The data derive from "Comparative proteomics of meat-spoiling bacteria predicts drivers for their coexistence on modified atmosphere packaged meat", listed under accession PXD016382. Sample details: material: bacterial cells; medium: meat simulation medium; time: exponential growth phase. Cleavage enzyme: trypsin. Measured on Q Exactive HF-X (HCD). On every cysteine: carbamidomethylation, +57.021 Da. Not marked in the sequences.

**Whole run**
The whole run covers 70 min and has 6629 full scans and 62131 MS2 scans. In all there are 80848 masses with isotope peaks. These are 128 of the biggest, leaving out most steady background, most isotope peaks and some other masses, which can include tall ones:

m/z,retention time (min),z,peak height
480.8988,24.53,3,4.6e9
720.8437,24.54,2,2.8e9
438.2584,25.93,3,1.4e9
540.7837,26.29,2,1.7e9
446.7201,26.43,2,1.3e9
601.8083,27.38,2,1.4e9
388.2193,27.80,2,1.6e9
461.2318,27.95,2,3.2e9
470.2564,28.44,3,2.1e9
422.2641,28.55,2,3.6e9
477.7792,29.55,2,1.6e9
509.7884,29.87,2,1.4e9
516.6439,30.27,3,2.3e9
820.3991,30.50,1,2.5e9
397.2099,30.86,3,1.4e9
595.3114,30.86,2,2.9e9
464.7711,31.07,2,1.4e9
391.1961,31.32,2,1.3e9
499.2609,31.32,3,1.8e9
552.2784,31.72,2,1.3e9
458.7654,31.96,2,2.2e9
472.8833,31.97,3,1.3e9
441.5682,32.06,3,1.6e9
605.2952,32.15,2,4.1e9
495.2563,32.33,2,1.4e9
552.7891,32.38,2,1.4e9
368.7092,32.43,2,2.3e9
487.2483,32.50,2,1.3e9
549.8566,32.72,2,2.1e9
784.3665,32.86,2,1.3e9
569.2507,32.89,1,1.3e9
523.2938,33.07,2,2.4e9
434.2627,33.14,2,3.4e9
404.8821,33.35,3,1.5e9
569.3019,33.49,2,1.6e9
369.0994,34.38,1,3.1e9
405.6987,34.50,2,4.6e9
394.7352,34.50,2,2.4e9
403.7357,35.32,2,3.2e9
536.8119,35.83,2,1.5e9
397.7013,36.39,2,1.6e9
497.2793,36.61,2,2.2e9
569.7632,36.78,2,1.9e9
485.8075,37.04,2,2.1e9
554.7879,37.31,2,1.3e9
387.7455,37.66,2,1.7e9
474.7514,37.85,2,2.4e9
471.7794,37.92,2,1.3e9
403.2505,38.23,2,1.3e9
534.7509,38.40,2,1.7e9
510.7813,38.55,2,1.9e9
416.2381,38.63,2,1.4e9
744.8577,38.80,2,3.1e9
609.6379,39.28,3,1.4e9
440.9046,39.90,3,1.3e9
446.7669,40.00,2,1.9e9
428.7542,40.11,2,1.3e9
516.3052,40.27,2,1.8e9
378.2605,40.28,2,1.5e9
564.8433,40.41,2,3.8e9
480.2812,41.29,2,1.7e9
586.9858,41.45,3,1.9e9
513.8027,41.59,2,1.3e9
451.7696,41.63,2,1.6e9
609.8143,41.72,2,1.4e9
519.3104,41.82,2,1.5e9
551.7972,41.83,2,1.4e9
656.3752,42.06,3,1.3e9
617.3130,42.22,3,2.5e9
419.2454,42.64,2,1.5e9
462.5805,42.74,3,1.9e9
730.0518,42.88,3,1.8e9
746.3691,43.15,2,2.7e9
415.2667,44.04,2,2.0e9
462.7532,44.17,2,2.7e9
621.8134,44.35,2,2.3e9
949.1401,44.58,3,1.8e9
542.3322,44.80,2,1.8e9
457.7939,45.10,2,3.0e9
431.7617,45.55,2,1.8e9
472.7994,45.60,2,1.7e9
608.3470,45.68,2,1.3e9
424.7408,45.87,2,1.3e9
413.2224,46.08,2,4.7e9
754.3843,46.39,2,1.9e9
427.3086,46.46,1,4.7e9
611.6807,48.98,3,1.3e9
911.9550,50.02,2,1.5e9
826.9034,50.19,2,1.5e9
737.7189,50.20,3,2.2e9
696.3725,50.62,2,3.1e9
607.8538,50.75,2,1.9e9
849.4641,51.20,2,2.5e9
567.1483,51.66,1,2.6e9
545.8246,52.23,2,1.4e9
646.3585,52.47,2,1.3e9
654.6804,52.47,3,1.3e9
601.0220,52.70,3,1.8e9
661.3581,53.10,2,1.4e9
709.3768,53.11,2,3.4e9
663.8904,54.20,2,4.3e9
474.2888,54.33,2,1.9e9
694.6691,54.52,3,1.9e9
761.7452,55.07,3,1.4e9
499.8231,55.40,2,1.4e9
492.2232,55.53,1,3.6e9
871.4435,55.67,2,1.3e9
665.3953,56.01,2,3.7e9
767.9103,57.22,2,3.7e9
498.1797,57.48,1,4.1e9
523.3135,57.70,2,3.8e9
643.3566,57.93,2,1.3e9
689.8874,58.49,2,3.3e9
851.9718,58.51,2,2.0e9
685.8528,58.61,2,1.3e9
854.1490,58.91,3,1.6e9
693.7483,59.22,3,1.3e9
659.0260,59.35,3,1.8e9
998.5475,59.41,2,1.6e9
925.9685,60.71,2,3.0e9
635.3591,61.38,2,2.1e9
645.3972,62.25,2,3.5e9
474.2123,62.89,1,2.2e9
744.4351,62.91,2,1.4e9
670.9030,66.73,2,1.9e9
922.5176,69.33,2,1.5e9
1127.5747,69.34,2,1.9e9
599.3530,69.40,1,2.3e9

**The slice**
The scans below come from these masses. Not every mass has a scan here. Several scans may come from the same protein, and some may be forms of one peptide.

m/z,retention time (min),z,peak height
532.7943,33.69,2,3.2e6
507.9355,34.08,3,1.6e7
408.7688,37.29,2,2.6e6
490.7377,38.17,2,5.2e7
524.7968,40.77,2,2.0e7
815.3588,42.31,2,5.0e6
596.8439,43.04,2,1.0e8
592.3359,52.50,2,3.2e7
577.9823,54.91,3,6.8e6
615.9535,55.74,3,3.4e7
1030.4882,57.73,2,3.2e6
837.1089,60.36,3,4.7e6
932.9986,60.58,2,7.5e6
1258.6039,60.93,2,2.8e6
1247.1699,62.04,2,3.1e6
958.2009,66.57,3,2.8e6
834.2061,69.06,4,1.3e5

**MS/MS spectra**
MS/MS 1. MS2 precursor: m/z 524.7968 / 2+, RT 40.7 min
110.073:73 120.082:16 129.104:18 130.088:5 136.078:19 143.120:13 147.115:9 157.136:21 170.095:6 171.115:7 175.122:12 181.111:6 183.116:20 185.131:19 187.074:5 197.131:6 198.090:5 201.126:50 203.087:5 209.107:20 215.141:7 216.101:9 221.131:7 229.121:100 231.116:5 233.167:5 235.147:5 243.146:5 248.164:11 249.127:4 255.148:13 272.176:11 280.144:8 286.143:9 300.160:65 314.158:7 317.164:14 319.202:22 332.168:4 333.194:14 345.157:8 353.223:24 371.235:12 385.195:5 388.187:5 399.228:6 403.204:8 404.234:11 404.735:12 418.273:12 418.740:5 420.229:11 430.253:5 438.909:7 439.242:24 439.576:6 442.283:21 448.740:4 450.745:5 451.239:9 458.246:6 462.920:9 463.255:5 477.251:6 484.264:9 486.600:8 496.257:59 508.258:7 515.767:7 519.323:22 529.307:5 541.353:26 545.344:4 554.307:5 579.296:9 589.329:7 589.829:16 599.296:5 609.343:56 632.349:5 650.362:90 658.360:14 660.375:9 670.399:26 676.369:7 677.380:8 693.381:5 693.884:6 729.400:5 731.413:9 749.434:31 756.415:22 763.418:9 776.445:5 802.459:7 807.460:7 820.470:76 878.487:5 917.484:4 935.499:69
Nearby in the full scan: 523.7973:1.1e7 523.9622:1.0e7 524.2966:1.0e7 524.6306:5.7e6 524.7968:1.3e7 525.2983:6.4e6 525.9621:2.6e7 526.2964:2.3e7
Matched peaks:
229.121: b2
650.362: y6
820.470: y8
935.499: y9
300.160: b3
201.126: a2
749.434: y7
519.323: y5
319.202: y3
129.104: y1-H2O
418.273: y4
371.235: a4
248.164: y2
147.115: y1
286.143: internal DAV
403.204: internal AVMT
314.158: internal VMT-H2O
802.459: y8-H2O
399.228: b4
130.088: y1-NH3
632.349: y6-H2O
332.168: internal VMT
917.484: y9-H2O
Proposed sequence: IDAVMTVATK [secure]
Protein: Pur operon repressor (purR, A0AAW9K063)
Probable second peptide in the scan: LAAHADLAHEVGIPR (3+, m/z 523.96): y1 175.122, b2 185.131, y2 272.176, y4 442.283, y5 541.353, b6 579.296, y6 670.399, b8 763.418, y7 807.460

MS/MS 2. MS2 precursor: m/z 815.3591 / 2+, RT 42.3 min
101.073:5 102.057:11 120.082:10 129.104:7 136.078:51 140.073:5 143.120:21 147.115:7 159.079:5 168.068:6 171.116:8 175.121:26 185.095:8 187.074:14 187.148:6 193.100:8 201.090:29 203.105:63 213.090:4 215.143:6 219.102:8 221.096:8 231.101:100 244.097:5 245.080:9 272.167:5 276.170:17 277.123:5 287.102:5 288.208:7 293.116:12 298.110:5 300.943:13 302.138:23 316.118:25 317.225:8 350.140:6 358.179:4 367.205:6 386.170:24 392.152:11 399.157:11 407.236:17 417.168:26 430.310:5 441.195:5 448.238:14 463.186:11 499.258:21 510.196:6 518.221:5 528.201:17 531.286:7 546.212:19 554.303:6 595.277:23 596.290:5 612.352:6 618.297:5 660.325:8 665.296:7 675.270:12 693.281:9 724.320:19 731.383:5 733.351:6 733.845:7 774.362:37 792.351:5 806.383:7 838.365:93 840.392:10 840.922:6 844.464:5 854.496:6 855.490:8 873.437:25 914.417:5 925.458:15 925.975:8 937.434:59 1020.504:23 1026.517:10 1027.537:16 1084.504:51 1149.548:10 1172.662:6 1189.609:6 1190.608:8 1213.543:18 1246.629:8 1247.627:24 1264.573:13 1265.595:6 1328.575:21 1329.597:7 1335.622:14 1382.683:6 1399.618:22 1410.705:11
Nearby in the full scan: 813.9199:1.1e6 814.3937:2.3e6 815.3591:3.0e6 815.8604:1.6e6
Matched peaks:
231.101: b2
838.365: y6
203.105: a2
937.434: y7
1084.504: y8
774.362: y6-CH4SO
201.090: internal EA
417.168: b4
175.121: y1
873.437: y7-CH4SO
316.118: internal EAD
302.138: b3
1020.504: y8-CH4SO
595.277: y4
1399.618: y11
1328.575: y10
724.320: y5
546.212: b5
1213.543: y9
528.201: b5-H2O
187.074: internal AD
1335.622: y11-CH4SO
448.238: y3
1264.573: y10-CH4SO
675.270: b6-H2O
102.057: imm E
463.186: internal ADEF
392.152: internal DEF
399.157: b4-H2O
1149.548: y9-CH4SO
120.082: imm F
693.281: b6
245.080: internal DE
660.325: y5-CH4SO
288.208: y2
792.351: b7
244.097: internal NE
159.079: internal AD-CO
277.123: internal EF
213.090: b2-H2O
Proposed sequence: TEADEFVNEM[Oxidation]CIR [secure]
Protein: Pur operon repressor (purR, A0AAW9K063)

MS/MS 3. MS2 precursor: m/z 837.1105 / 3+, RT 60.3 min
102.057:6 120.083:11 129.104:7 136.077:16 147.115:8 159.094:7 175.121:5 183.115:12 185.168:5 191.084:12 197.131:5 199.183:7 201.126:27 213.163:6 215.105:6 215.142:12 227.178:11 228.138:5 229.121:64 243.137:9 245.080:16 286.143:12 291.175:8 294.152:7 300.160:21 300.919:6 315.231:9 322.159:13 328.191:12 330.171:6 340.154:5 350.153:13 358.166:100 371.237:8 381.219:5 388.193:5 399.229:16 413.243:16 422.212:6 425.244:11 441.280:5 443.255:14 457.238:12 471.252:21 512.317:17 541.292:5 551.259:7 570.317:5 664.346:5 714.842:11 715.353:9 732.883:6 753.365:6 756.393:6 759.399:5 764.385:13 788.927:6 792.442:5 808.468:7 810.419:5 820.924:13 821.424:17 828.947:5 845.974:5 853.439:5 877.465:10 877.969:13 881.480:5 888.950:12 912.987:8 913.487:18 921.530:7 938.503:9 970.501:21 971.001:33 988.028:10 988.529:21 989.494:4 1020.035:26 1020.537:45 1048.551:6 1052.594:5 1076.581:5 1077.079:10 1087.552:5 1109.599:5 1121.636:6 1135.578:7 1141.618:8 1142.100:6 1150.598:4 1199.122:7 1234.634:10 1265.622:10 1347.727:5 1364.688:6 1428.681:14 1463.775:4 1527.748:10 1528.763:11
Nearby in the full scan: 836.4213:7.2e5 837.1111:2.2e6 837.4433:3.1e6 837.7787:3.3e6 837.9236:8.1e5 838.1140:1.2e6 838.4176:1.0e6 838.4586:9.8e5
Matched peaks:
358.166: b3
229.121: b2
1020.537: y17^2 iso1
971.001: y16^2 iso1
201.126: a2
1020.035: y17^2
300.160: internal DAL
970.501: y16^2
471.252: b4
821.424: y13^2 iso1
245.080: internal DE
136.077: imm Y
413.243: internal DALI
399.229: internal IVDA
443.255: a4
1428.681: y11
764.385: y12^2
877.969: y14^2 iso1
820.924: y13^2
286.143: internal VDA
215.142: internal EI-CO
328.191: internal IVD
457.238: internal DEIV
227.178: internal LI
1528.763: y12 iso1
714.842: y11^2
1527.748: y12
877.465: y14^2
1265.622: y10
1077.079: y18^2 iso1
243.137: internal EI
938.503: y16-CH4SO^2
147.115: y1
912.987: y15^2
371.237: internal EKL
129.104: y1-H2O
199.183: internal LI-CO
551.259: y4
294.152: y2
422.212: y3
330.171: a3
215.105: internal VD
1364.688: y11-CH4SO
756.393: b7
788.927: y13-CH4SO^2
102.057: imm E
213.163: internal IV
1076.581: y18^2
664.346: y5
570.317: b5
340.154: b3-H2O
792.442: y6
185.168: internal IV-CO
1150.598: y9
Proposed sequence: LDEIVDALIVYDQTEKLEQM[Oxidation]K [secure]
Protein: Peptide chain release factor 1 (prfA, A0AAW9K1R5)

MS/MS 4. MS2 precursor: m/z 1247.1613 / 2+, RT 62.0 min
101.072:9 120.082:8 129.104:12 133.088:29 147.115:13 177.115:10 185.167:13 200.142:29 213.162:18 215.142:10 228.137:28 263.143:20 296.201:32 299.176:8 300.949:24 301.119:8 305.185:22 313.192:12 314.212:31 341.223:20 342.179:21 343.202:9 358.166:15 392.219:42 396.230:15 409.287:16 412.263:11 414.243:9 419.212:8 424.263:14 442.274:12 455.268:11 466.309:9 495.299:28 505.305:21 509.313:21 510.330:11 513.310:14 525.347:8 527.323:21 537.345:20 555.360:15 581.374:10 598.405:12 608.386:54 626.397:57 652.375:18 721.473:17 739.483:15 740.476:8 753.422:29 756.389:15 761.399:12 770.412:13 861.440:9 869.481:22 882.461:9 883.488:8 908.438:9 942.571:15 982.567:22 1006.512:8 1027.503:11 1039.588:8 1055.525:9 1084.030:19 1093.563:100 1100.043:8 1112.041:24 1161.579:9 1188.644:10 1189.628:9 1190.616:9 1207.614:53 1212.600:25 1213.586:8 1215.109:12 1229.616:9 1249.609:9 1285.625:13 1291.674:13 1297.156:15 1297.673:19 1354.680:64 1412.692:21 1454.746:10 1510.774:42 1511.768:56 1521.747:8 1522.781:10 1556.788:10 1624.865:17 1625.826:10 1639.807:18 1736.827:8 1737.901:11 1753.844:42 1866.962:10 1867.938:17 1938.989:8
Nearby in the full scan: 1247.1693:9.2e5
Against scan 3, the neutral mass is about 16.00 Da lighter. The peaks in common include scan 3's b3, b7 and y1. Shifted by that mass: scan 3's y10 to 1249.609, y11 to 1412.692, y12 to 1511.768.
Matched peaks:
1511.768: y12
982.567: b9
869.481: b8
1412.692: y11
1624.865: y13
756.389: b7
358.166: b3
147.115: y1
129.104: y1-H2O
1737.901: y14
101.072: imm Q
1190.616: y20^2
1249.609: y10
Proposed sequence: LDEIVDALIVYDQTEKLEQMK [probable]
Protein: Peptide chain release factor 1 (prfA, A0AAW9K1R5)

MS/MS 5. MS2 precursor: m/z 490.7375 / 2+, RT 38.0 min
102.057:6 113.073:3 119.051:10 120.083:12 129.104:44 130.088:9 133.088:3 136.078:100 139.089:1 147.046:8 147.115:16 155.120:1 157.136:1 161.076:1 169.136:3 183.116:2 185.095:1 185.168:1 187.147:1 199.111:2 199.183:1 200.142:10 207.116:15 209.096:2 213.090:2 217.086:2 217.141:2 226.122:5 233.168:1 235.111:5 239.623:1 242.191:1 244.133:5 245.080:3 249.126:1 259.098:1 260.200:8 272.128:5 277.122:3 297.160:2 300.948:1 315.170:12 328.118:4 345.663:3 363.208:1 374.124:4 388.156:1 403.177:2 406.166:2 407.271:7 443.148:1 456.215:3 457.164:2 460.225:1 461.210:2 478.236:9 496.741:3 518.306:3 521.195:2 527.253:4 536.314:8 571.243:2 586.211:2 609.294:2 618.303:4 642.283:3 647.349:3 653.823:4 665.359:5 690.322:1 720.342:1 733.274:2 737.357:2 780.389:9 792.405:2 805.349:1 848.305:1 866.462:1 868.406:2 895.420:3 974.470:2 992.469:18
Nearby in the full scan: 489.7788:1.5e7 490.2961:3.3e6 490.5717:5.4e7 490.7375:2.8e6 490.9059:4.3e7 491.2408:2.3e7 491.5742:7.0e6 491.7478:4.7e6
Matched peaks: none
Proposed sequence: not identified

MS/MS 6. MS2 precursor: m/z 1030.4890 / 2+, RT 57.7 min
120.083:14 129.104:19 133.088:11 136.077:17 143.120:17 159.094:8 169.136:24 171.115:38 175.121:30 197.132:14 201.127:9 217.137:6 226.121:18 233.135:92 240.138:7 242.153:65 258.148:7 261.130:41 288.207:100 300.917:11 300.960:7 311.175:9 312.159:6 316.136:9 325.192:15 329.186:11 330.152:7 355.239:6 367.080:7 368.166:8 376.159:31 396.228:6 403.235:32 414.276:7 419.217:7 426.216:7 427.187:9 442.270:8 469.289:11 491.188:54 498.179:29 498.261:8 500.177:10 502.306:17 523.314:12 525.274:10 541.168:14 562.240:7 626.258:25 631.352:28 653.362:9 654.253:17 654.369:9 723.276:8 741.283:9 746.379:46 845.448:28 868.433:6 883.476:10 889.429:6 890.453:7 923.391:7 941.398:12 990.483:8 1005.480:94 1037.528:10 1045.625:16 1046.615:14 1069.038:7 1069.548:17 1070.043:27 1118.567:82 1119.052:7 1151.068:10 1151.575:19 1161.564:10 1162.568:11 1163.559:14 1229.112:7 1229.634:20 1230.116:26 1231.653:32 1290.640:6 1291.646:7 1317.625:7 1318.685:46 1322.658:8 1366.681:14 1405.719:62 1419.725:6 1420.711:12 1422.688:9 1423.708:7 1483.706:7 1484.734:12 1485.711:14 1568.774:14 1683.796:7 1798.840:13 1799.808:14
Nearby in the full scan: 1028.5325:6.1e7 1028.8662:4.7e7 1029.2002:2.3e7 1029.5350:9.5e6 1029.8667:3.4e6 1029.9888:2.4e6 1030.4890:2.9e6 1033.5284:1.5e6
Matched peaks:
288.207: y2
1005.480: y8
233.135: a2
1118.567: y9
1405.719: y12
491.188: b4
746.379: y6
1318.685: y11
261.130: b2
403.235: y3
1231.653: y10
376.159: b3
175.121: y1
845.448: y7
631.352: y5
626.258: a5
502.306: y4
654.253: b5
136.077: imm Y
197.132: b2-CH4SO
1568.774: y13
1798.840: y15
941.398: b8
201.127: internal SL
427.187: b4-CH4SO
741.283: b6
723.276: b6-H2O
923.391: b8-H2O
312.159: b3-CH4SO
Proposed sequence: M[Oxidation]IDDYSSLLCVDEVDIR via the M+1 peak [secure]
Protein: Pur operon repressor (purR, A0AAW9K063)

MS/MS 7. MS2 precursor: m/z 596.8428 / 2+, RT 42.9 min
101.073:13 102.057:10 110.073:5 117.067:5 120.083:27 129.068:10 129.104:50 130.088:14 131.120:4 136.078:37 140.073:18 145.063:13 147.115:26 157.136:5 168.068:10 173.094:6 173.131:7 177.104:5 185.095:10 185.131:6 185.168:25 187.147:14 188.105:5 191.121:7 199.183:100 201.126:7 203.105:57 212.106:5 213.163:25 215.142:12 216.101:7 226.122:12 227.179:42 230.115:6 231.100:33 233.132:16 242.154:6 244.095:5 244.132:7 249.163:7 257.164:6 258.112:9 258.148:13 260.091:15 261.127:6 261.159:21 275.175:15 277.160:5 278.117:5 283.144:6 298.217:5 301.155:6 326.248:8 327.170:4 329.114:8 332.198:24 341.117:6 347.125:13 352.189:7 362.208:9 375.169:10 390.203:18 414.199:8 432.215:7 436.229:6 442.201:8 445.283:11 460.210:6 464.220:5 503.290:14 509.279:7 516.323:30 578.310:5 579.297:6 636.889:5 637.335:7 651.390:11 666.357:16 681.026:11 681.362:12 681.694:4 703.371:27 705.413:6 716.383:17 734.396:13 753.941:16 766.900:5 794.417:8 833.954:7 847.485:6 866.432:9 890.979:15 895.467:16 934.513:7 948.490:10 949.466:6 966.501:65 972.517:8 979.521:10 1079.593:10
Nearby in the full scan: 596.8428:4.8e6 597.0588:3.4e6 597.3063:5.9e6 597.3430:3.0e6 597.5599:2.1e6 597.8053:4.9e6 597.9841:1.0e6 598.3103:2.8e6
Matched peaks:
199.183: a2
966.501: y8
129.104: y1-H2O
227.179: b2
136.078: imm Y
147.115: y1
390.203: y3
666.357: y5
895.467: y7
275.175: y2
503.290: y4
130.088: y1-NH3
101.073: imm Q
258.148: y2-NH3
1079.593: y9
948.490: y8-H2O
794.417: y6
257.164: y2-H2O
301.155: internal ATQ
283.144: internal ATQ-H2O
949.466: y8-NH3
298.217: b3
464.220: internal ATQY
Proposed sequence: IIATQYLDQK [secure]
Protein: Pur operon repressor (purR, A0AAW9K063)
Probable second peptide in the scan: LVLYPTEQTK (2+, m/z 596.34): b2 213.163, b3 326.248, y6 703.371, y7 866.432, y8 979.521

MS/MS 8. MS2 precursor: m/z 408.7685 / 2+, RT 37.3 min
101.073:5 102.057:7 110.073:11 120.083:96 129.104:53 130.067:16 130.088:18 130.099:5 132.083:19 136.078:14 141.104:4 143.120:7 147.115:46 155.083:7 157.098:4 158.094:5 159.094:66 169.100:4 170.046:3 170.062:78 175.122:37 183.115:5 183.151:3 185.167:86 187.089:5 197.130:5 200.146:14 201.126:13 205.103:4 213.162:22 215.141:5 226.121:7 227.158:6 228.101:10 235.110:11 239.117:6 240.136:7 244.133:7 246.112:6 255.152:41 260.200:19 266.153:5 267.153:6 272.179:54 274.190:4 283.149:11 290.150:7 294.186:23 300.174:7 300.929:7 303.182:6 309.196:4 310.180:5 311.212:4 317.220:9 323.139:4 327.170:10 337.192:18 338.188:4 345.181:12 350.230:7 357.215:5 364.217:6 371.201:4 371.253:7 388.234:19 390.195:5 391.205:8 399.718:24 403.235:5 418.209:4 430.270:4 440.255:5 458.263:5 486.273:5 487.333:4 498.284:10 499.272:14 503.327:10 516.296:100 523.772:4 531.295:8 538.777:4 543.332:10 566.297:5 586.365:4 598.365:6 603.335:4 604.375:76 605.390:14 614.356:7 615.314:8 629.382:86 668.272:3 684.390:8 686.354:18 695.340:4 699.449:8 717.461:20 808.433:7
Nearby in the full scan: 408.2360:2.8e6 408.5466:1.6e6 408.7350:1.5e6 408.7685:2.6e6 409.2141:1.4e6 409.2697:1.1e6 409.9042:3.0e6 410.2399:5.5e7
Matched peaks:
185.167: a2
604.375: y6
129.104: y1-H2O
147.115: y1
213.162: b2
717.461: y7
260.200: y2
130.088: y1-NH3
345.181: internal TGSV
503.327: y5
228.101: internal TGS-H2O
699.449: y7-H2O
244.133: internal GSV
350.230: y7-H2O^2
226.121: internal GSV-H2O
246.112: internal TGS
215.141: y4-NH3^2
357.215: internal GSVL
440.255: b5-H2O
458.263: b5
586.365: y6-H2O
430.270: a5
Proposed sequence: VLTGSVLK [uncertain]; VLTGSVIK [uncertain]
Protein: WxL domain-containing protein (RAK27_11580, A0AAW9JUR6)

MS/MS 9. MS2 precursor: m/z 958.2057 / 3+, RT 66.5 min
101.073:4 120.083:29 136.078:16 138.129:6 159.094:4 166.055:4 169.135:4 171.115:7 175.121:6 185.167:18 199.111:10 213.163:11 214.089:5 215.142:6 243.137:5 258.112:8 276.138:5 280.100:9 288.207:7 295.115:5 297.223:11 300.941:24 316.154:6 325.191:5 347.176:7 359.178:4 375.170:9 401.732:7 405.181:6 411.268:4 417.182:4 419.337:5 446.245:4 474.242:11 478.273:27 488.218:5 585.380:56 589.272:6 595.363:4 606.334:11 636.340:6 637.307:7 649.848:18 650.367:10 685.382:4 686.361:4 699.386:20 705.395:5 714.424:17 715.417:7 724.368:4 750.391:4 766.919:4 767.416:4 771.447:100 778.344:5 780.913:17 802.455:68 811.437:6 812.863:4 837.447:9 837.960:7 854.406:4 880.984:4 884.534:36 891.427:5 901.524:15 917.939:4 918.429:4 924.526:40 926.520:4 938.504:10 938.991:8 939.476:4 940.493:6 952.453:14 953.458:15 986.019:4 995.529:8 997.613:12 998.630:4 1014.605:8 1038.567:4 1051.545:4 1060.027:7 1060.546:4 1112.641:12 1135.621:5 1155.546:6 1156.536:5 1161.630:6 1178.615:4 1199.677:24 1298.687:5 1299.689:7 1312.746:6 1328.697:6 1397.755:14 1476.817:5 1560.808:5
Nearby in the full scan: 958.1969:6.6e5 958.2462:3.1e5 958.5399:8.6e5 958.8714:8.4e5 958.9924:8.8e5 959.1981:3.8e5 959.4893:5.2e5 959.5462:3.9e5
Matched peaks:
771.447: y7
585.380: y5
924.526: b8
884.534: y8
1199.677: y11
699.386: b13^2
649.848: b12^2
780.913: b14^2
714.424: y6
136.078: imm Y
1397.755: b13
1112.641: y10
997.613: y9
474.242: internal PGGYV
837.447: b15^2
375.170: internal PGGY
288.207: y2
1299.689: b12 iso1
171.115: internal LG
637.307: internal PGGYVY
811.437: b7
1312.746: y12
316.154: internal LSD
175.121: y1
1298.687: b12
1560.808: b14
1135.621: b11
325.191: internal LPGG
926.520: y17^2
986.019: b18-H2O^2
595.363: internal PDRLL
880.984: b16^2
Proposed sequence: LSEPDRLLPGGYVYLSDLLGEPSILR [probable]
Protein: Pur operon repressor (purR, A0AAW9K063)

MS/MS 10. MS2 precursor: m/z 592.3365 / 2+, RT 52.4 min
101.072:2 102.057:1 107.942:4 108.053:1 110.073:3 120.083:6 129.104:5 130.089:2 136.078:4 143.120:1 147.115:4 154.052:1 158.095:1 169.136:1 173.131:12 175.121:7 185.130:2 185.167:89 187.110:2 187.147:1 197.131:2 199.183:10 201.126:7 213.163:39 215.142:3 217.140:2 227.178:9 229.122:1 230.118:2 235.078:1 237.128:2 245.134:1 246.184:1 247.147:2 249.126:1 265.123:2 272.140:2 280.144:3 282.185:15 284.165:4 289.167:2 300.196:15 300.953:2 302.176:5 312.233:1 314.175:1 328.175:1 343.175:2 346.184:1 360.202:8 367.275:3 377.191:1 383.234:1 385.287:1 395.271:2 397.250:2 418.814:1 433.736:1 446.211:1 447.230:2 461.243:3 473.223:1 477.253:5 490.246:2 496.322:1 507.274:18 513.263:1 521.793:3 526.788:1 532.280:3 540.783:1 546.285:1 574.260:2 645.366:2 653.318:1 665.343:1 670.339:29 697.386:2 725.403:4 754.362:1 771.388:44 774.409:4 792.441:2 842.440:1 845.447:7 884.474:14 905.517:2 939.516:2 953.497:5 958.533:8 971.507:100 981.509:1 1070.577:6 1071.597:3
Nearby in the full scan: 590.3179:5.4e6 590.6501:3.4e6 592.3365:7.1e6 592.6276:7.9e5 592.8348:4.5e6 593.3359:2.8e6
Matched peaks:
971.507: y8
185.167: a2
771.388: y6
213.163: b2
670.339: y5
507.274: y4
300.196: b3
282.185: b3-H2O
884.474: y7
173.131: internal SL-CO
360.202: y3
175.121: y1
201.126: internal SL
120.083: imm F
1070.577: y9
302.176: internal SLT
953.497: y8-H2O
477.253: y8-H2O^2
284.165: internal SLT-H2O
136.078: imm Y
215.142: internal LT
187.110: internal VS
289.167: y2
272.140: y2-NH3
490.246: y4-NH3
395.271: b4-H2O
343.175: y3-NH3
265.123: internal TY
237.128: internal TY-CO
197.131: internal LT-H2O
754.362: y6-NH3
496.322: b5-H2O
187.147: internal LT-CO
433.736: y7-H2O^2
653.318: y5-NH3
158.095: y1-NH3
526.788: y9-H2O^2
377.191: y6-H2O^2
Proposed sequence: LVSLTYFANR [secure]
Protein: Pur operon repressor (purR, A0AAW9K063)

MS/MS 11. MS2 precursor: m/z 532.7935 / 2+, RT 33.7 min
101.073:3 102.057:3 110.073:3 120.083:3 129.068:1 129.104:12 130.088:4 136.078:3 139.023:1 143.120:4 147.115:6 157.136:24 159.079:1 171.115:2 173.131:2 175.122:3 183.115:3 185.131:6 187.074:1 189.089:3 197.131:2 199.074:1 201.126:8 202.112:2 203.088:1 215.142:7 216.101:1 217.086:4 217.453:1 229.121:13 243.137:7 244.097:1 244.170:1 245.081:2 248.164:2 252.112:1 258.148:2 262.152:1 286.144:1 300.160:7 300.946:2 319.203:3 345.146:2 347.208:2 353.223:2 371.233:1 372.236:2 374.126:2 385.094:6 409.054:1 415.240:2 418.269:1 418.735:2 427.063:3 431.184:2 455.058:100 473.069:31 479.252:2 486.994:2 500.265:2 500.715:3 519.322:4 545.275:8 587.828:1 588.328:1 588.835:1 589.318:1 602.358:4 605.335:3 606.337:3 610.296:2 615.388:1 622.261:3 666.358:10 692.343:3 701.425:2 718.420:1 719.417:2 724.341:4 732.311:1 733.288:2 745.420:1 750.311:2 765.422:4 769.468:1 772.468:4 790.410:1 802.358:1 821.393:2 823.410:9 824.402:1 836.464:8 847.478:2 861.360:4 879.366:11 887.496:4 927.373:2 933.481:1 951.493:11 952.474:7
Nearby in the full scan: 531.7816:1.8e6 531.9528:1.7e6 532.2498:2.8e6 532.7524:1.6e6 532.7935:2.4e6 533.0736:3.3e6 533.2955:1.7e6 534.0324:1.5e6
Relative to scan 1, this peptide measures about 15.99 Da heavier. The peaks in common include scan 1's b2, b3, y1, y2, y3, y4 and y5. Moved by the same mass: that scan's y6 to 666.358, y7 to 765.422, y8 to 836.464, y9 to 951.493.
Matched peaks:
229.121: b2
129.104: y1-H2O
951.493: y9
666.358: y6
836.464: y8
201.126: a2
300.160: b3
147.115: y1
887.496: y9-CH4SO
602.358: y6-CH4SO
765.422: y7
130.088: y1-NH3
772.468: y8-CH4SO
519.322: y5
319.203: y3
248.164: y2
701.425: y7-CH4SO
418.735: y8^2
418.269: y4
933.481: y9-H2O
Proposed sequence: IDAVM[Oxidation]TVATK [secure]
Protein: Pur operon repressor (purR, A0AAW9K063)

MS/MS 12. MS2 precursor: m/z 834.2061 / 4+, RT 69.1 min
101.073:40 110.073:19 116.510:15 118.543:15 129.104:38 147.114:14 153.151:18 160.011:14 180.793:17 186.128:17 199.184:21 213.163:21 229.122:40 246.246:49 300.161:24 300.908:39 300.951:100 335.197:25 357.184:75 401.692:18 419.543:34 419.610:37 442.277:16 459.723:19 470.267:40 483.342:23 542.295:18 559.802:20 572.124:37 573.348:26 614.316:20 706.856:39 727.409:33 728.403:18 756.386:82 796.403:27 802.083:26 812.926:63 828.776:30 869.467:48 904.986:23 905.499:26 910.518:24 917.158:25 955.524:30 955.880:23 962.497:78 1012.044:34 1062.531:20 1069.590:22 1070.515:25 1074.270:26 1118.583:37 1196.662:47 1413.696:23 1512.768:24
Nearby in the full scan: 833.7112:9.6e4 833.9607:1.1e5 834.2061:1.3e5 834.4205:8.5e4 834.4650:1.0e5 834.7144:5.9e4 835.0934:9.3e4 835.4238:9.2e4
Matched peaks:
756.386: y12^2
962.497: y16^2
357.184: b3
812.926: y13^2
869.467: y14^2
1196.662: b11
229.122: b2
101.073: imm Q
470.267: b4
706.856: y11^2
129.104: y1-H2O
1012.044: y17^2
905.499: y7
917.158: y24^3
300.161: internal DAL
904.986: y15^2
542.295: y13^3
147.114: y1
Proposed sequence: LDQILAGKLDEIVDALIVYDQTEKLEQMK via the M+2 peak [probable]
Protein: Peptide chain release factor 1 (prfA, A0AAW9K1R5)

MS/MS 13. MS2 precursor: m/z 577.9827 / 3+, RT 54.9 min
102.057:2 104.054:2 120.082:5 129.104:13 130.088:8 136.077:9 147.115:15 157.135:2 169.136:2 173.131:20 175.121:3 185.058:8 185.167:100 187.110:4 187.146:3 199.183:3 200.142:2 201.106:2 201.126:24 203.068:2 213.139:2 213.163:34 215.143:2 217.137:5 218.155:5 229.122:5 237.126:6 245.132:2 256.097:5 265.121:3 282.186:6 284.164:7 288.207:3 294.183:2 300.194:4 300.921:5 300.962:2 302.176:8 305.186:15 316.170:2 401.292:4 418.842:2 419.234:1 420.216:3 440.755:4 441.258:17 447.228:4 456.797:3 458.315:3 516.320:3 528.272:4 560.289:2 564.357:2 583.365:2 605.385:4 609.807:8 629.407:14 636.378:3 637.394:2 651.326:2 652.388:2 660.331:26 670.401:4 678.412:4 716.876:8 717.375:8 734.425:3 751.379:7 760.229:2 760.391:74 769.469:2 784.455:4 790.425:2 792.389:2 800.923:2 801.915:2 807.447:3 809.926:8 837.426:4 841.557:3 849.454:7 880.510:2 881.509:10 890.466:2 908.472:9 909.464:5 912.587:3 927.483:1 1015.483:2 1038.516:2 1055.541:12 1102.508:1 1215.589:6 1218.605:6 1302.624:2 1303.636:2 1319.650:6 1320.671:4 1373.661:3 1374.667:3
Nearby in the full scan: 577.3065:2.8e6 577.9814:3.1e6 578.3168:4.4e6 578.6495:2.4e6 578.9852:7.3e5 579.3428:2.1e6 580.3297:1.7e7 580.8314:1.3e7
Against scan 10, this peptide measures about 548.27 Da heavier. Shared peaks include that scan's b2 and b3. Moved by the same mass: scan 10's y2 to 837.426 (y7 here), y3 to 908.472 (y8 here), y4 to 1055.541 (y9 here), y5 to 1218.605 (y10 here), y6 to 1319.650 (y11 here).
Matched peaks:
185.167: a2
760.391: y13^2
213.163: b2
660.331: y11^2
201.126: y2-NH3
147.115: y1
305.186: y3
129.104: y1-H2O
1055.541: y9
908.472: y8
136.077: imm Y
609.807: y10^2
302.176: internal SLT
809.926: y14^2
185.058: internal DS-H2O
130.088: y1-NH3
717.375: y12^2 iso1
716.876: y12^2
284.164: internal SLT-H2O
751.379: y13-H2O^2
237.126: internal TY-CO
1319.650: y11
1218.605: y10
282.186: b3-H2O
120.082: imm F
218.155: y2
837.426: y7
528.272: y9^2
300.194: b3
187.110: internal VS
187.146: internal LT-CO
265.121: internal TY
420.216: y4
203.068: internal DS
651.326: y11-H2O^2
215.143: internal LT
1303.636: y11-NH3 iso1
890.466: y8-H2O
200.142: y2-H2O
1302.624: y11-NH3
1038.516: y9-NH3
800.923: y14-H2O^2
Proposed sequence: LVSLTYFANRFDSAK [secure]
Protein: Pur operon repressor (purR, A0AAW9K063)

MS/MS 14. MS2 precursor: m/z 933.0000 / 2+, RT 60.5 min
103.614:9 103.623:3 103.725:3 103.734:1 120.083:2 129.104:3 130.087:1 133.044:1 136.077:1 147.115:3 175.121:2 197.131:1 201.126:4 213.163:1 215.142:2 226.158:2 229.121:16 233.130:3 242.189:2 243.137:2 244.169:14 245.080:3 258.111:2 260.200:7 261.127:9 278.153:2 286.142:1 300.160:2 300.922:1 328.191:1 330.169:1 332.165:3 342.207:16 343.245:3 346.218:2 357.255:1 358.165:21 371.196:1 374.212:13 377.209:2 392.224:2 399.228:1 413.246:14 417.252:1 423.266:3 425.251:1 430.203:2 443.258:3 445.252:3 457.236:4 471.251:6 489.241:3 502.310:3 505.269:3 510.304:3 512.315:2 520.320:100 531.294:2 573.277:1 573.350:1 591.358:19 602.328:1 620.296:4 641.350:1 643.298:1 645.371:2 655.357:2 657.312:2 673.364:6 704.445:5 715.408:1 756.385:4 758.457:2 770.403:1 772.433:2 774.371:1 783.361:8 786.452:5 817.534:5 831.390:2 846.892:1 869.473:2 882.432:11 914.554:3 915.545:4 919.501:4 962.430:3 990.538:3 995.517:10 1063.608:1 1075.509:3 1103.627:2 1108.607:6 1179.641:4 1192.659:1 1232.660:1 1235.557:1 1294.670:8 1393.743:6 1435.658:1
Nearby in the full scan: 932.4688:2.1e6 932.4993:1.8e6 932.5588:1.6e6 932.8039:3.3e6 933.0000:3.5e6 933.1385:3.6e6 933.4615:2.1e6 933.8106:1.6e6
Matched peaks:
358.165: b3
342.207: internal EIV
229.121: b2
413.246: internal DALI
882.432: y7
995.517: y8
1294.670: y11
783.361: y6
471.251: b4
1393.743: y12
1108.607: y9
620.296: y5
457.236: internal DEIV
1179.641: y10
201.126: a2
756.385: b7
147.115: y1
443.258: a4
129.104: y1-H2O
505.269: y4
300.160: internal DAL
869.473: b8
377.209: y3
328.191: internal IVD
330.169: a3
399.228: internal IVDA
130.087: y1-NH3
286.142: internal VDA
136.077: imm Y
1063.608: b10-H2O
Proposed sequence: LDEIVDALIVYDQTEK via the M+1 peak [secure]
Protein: Peptide chain release factor 1 (prfA, A0AAW9K1R5)

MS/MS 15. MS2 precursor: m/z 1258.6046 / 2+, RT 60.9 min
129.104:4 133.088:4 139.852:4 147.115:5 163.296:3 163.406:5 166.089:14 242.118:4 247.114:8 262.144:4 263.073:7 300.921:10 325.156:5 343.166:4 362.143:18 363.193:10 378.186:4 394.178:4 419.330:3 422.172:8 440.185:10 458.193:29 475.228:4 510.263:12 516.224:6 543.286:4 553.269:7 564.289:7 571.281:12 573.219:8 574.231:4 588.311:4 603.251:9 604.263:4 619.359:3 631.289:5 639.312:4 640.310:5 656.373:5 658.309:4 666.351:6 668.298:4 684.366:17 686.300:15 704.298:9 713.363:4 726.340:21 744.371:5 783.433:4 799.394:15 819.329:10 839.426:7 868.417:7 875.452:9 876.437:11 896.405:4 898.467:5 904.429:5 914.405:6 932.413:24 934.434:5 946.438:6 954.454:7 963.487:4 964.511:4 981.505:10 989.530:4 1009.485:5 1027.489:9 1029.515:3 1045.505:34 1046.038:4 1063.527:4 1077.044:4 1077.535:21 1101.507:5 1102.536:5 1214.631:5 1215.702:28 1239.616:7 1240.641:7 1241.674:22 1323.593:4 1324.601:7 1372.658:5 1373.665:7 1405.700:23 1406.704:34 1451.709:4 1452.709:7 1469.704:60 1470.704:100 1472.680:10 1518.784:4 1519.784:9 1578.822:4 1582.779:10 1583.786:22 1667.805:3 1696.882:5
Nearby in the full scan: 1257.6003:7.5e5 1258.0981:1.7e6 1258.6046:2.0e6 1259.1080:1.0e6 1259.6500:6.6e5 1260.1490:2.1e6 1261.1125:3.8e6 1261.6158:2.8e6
Matched peaks: none
Proposed sequence: not identified

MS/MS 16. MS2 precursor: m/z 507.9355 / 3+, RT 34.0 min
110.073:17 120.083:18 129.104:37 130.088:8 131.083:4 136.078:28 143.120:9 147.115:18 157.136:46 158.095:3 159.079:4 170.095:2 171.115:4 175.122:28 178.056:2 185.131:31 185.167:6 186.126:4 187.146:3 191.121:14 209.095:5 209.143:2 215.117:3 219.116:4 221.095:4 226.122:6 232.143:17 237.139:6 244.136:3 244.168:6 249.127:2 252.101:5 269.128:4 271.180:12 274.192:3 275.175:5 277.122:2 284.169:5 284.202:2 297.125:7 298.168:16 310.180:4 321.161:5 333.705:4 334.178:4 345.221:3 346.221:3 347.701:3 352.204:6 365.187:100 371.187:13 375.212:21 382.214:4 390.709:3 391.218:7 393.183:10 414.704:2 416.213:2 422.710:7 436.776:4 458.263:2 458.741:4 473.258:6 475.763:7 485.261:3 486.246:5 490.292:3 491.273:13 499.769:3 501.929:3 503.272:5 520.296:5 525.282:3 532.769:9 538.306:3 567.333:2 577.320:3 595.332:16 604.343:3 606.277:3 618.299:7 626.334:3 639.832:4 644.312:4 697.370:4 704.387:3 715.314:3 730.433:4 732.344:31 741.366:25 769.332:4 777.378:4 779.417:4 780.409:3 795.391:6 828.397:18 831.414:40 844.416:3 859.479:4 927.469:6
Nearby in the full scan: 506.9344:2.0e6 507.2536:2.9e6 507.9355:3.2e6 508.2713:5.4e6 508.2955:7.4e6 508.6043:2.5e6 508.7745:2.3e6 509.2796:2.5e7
Matched peaks:
129.104: y1-H2O
136.078: imm Y
741.366: y6
147.115: y1
828.397: y7
110.073: imm H
595.332: b5
298.168: b5^2
371.187: y6^2
532.769: y9^2
130.088: y1-NH3
391.218: b7^2
352.204: internal TIH
226.122: b2-H2O
927.469: y8
310.180: y2
382.214: b7-H2O^2
644.312: y5
639.832: y11^2
269.128: internal PGN
525.282: b10^2
501.929: parent-H2O^3
244.136: b2
347.701: b6^2
577.320: b5-H2O
567.333: a5
414.704: y7^2
458.263: b4
Proposed sequence: DKTIHVSPGNYYK [secure]
Protein: Pur operon repressor (purR, A0AAW9K063)
Probable second peptide in the scan: ALVNDQPMK (2+, m/z 508.27): b2 185.131, b3 284.202, y3 375.212, y4 503.272, y5 618.299, y6 732.344, y7 831.414

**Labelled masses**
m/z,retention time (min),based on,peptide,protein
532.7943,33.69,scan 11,IDAVM[Oxidation]TVATK,purR
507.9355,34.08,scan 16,DKTIHVSPGNYYK,purR
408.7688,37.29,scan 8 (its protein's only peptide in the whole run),VLTGSVLK (I or L uncertain),WxL domain-containing protein (A0AAW9JUR6) (rests on one peptide)
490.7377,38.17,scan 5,unlabelled,-
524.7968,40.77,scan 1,IDAVMTVATK,purR
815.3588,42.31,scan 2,TEADEFVNEM[Oxidation]CIR,purR
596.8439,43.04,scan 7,IIATQYLDQK,purR
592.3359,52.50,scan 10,LVSLTYFANR,purR
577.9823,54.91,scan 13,LVSLTYFANRFDSAK,purR
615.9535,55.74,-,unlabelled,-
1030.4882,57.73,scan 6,M[Oxidation]IDDYSSLLCVDEVDIR via the M+1 peak,purR
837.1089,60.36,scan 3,LDEIVDALIVYDQTEKLEQM[Oxidation]K,prfA
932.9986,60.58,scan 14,LDEIVDALIVYDQTEK via the M+1 peak,prfA
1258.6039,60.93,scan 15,unlabelled,-
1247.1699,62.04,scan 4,LDEIVDALIVYDQTEKLEQMK,prfA
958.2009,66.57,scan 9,LSEPDRLLPGGYVYLSDLLGEPSILR,purR
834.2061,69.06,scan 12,LDQILAGKLDEIVDALIVYDQTEKLEQMK via the M+2 peak,prfA

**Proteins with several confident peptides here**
- Scans 1, 2, 6, 7, 9, 10, 11, 13 and 16: 8 peptides of Pur operon repressor (purR, A0AAW9K063). These scans cover residues 23-37, 78-116, 121-140 and 242-271 of its 273 residues.
- Scans 3, 4, 12 and 14: 3 peptides of Peptide chain release factor 1 (prfA, A0AAW9K1R5). These scans cover residues 327-355 of its 358 residues.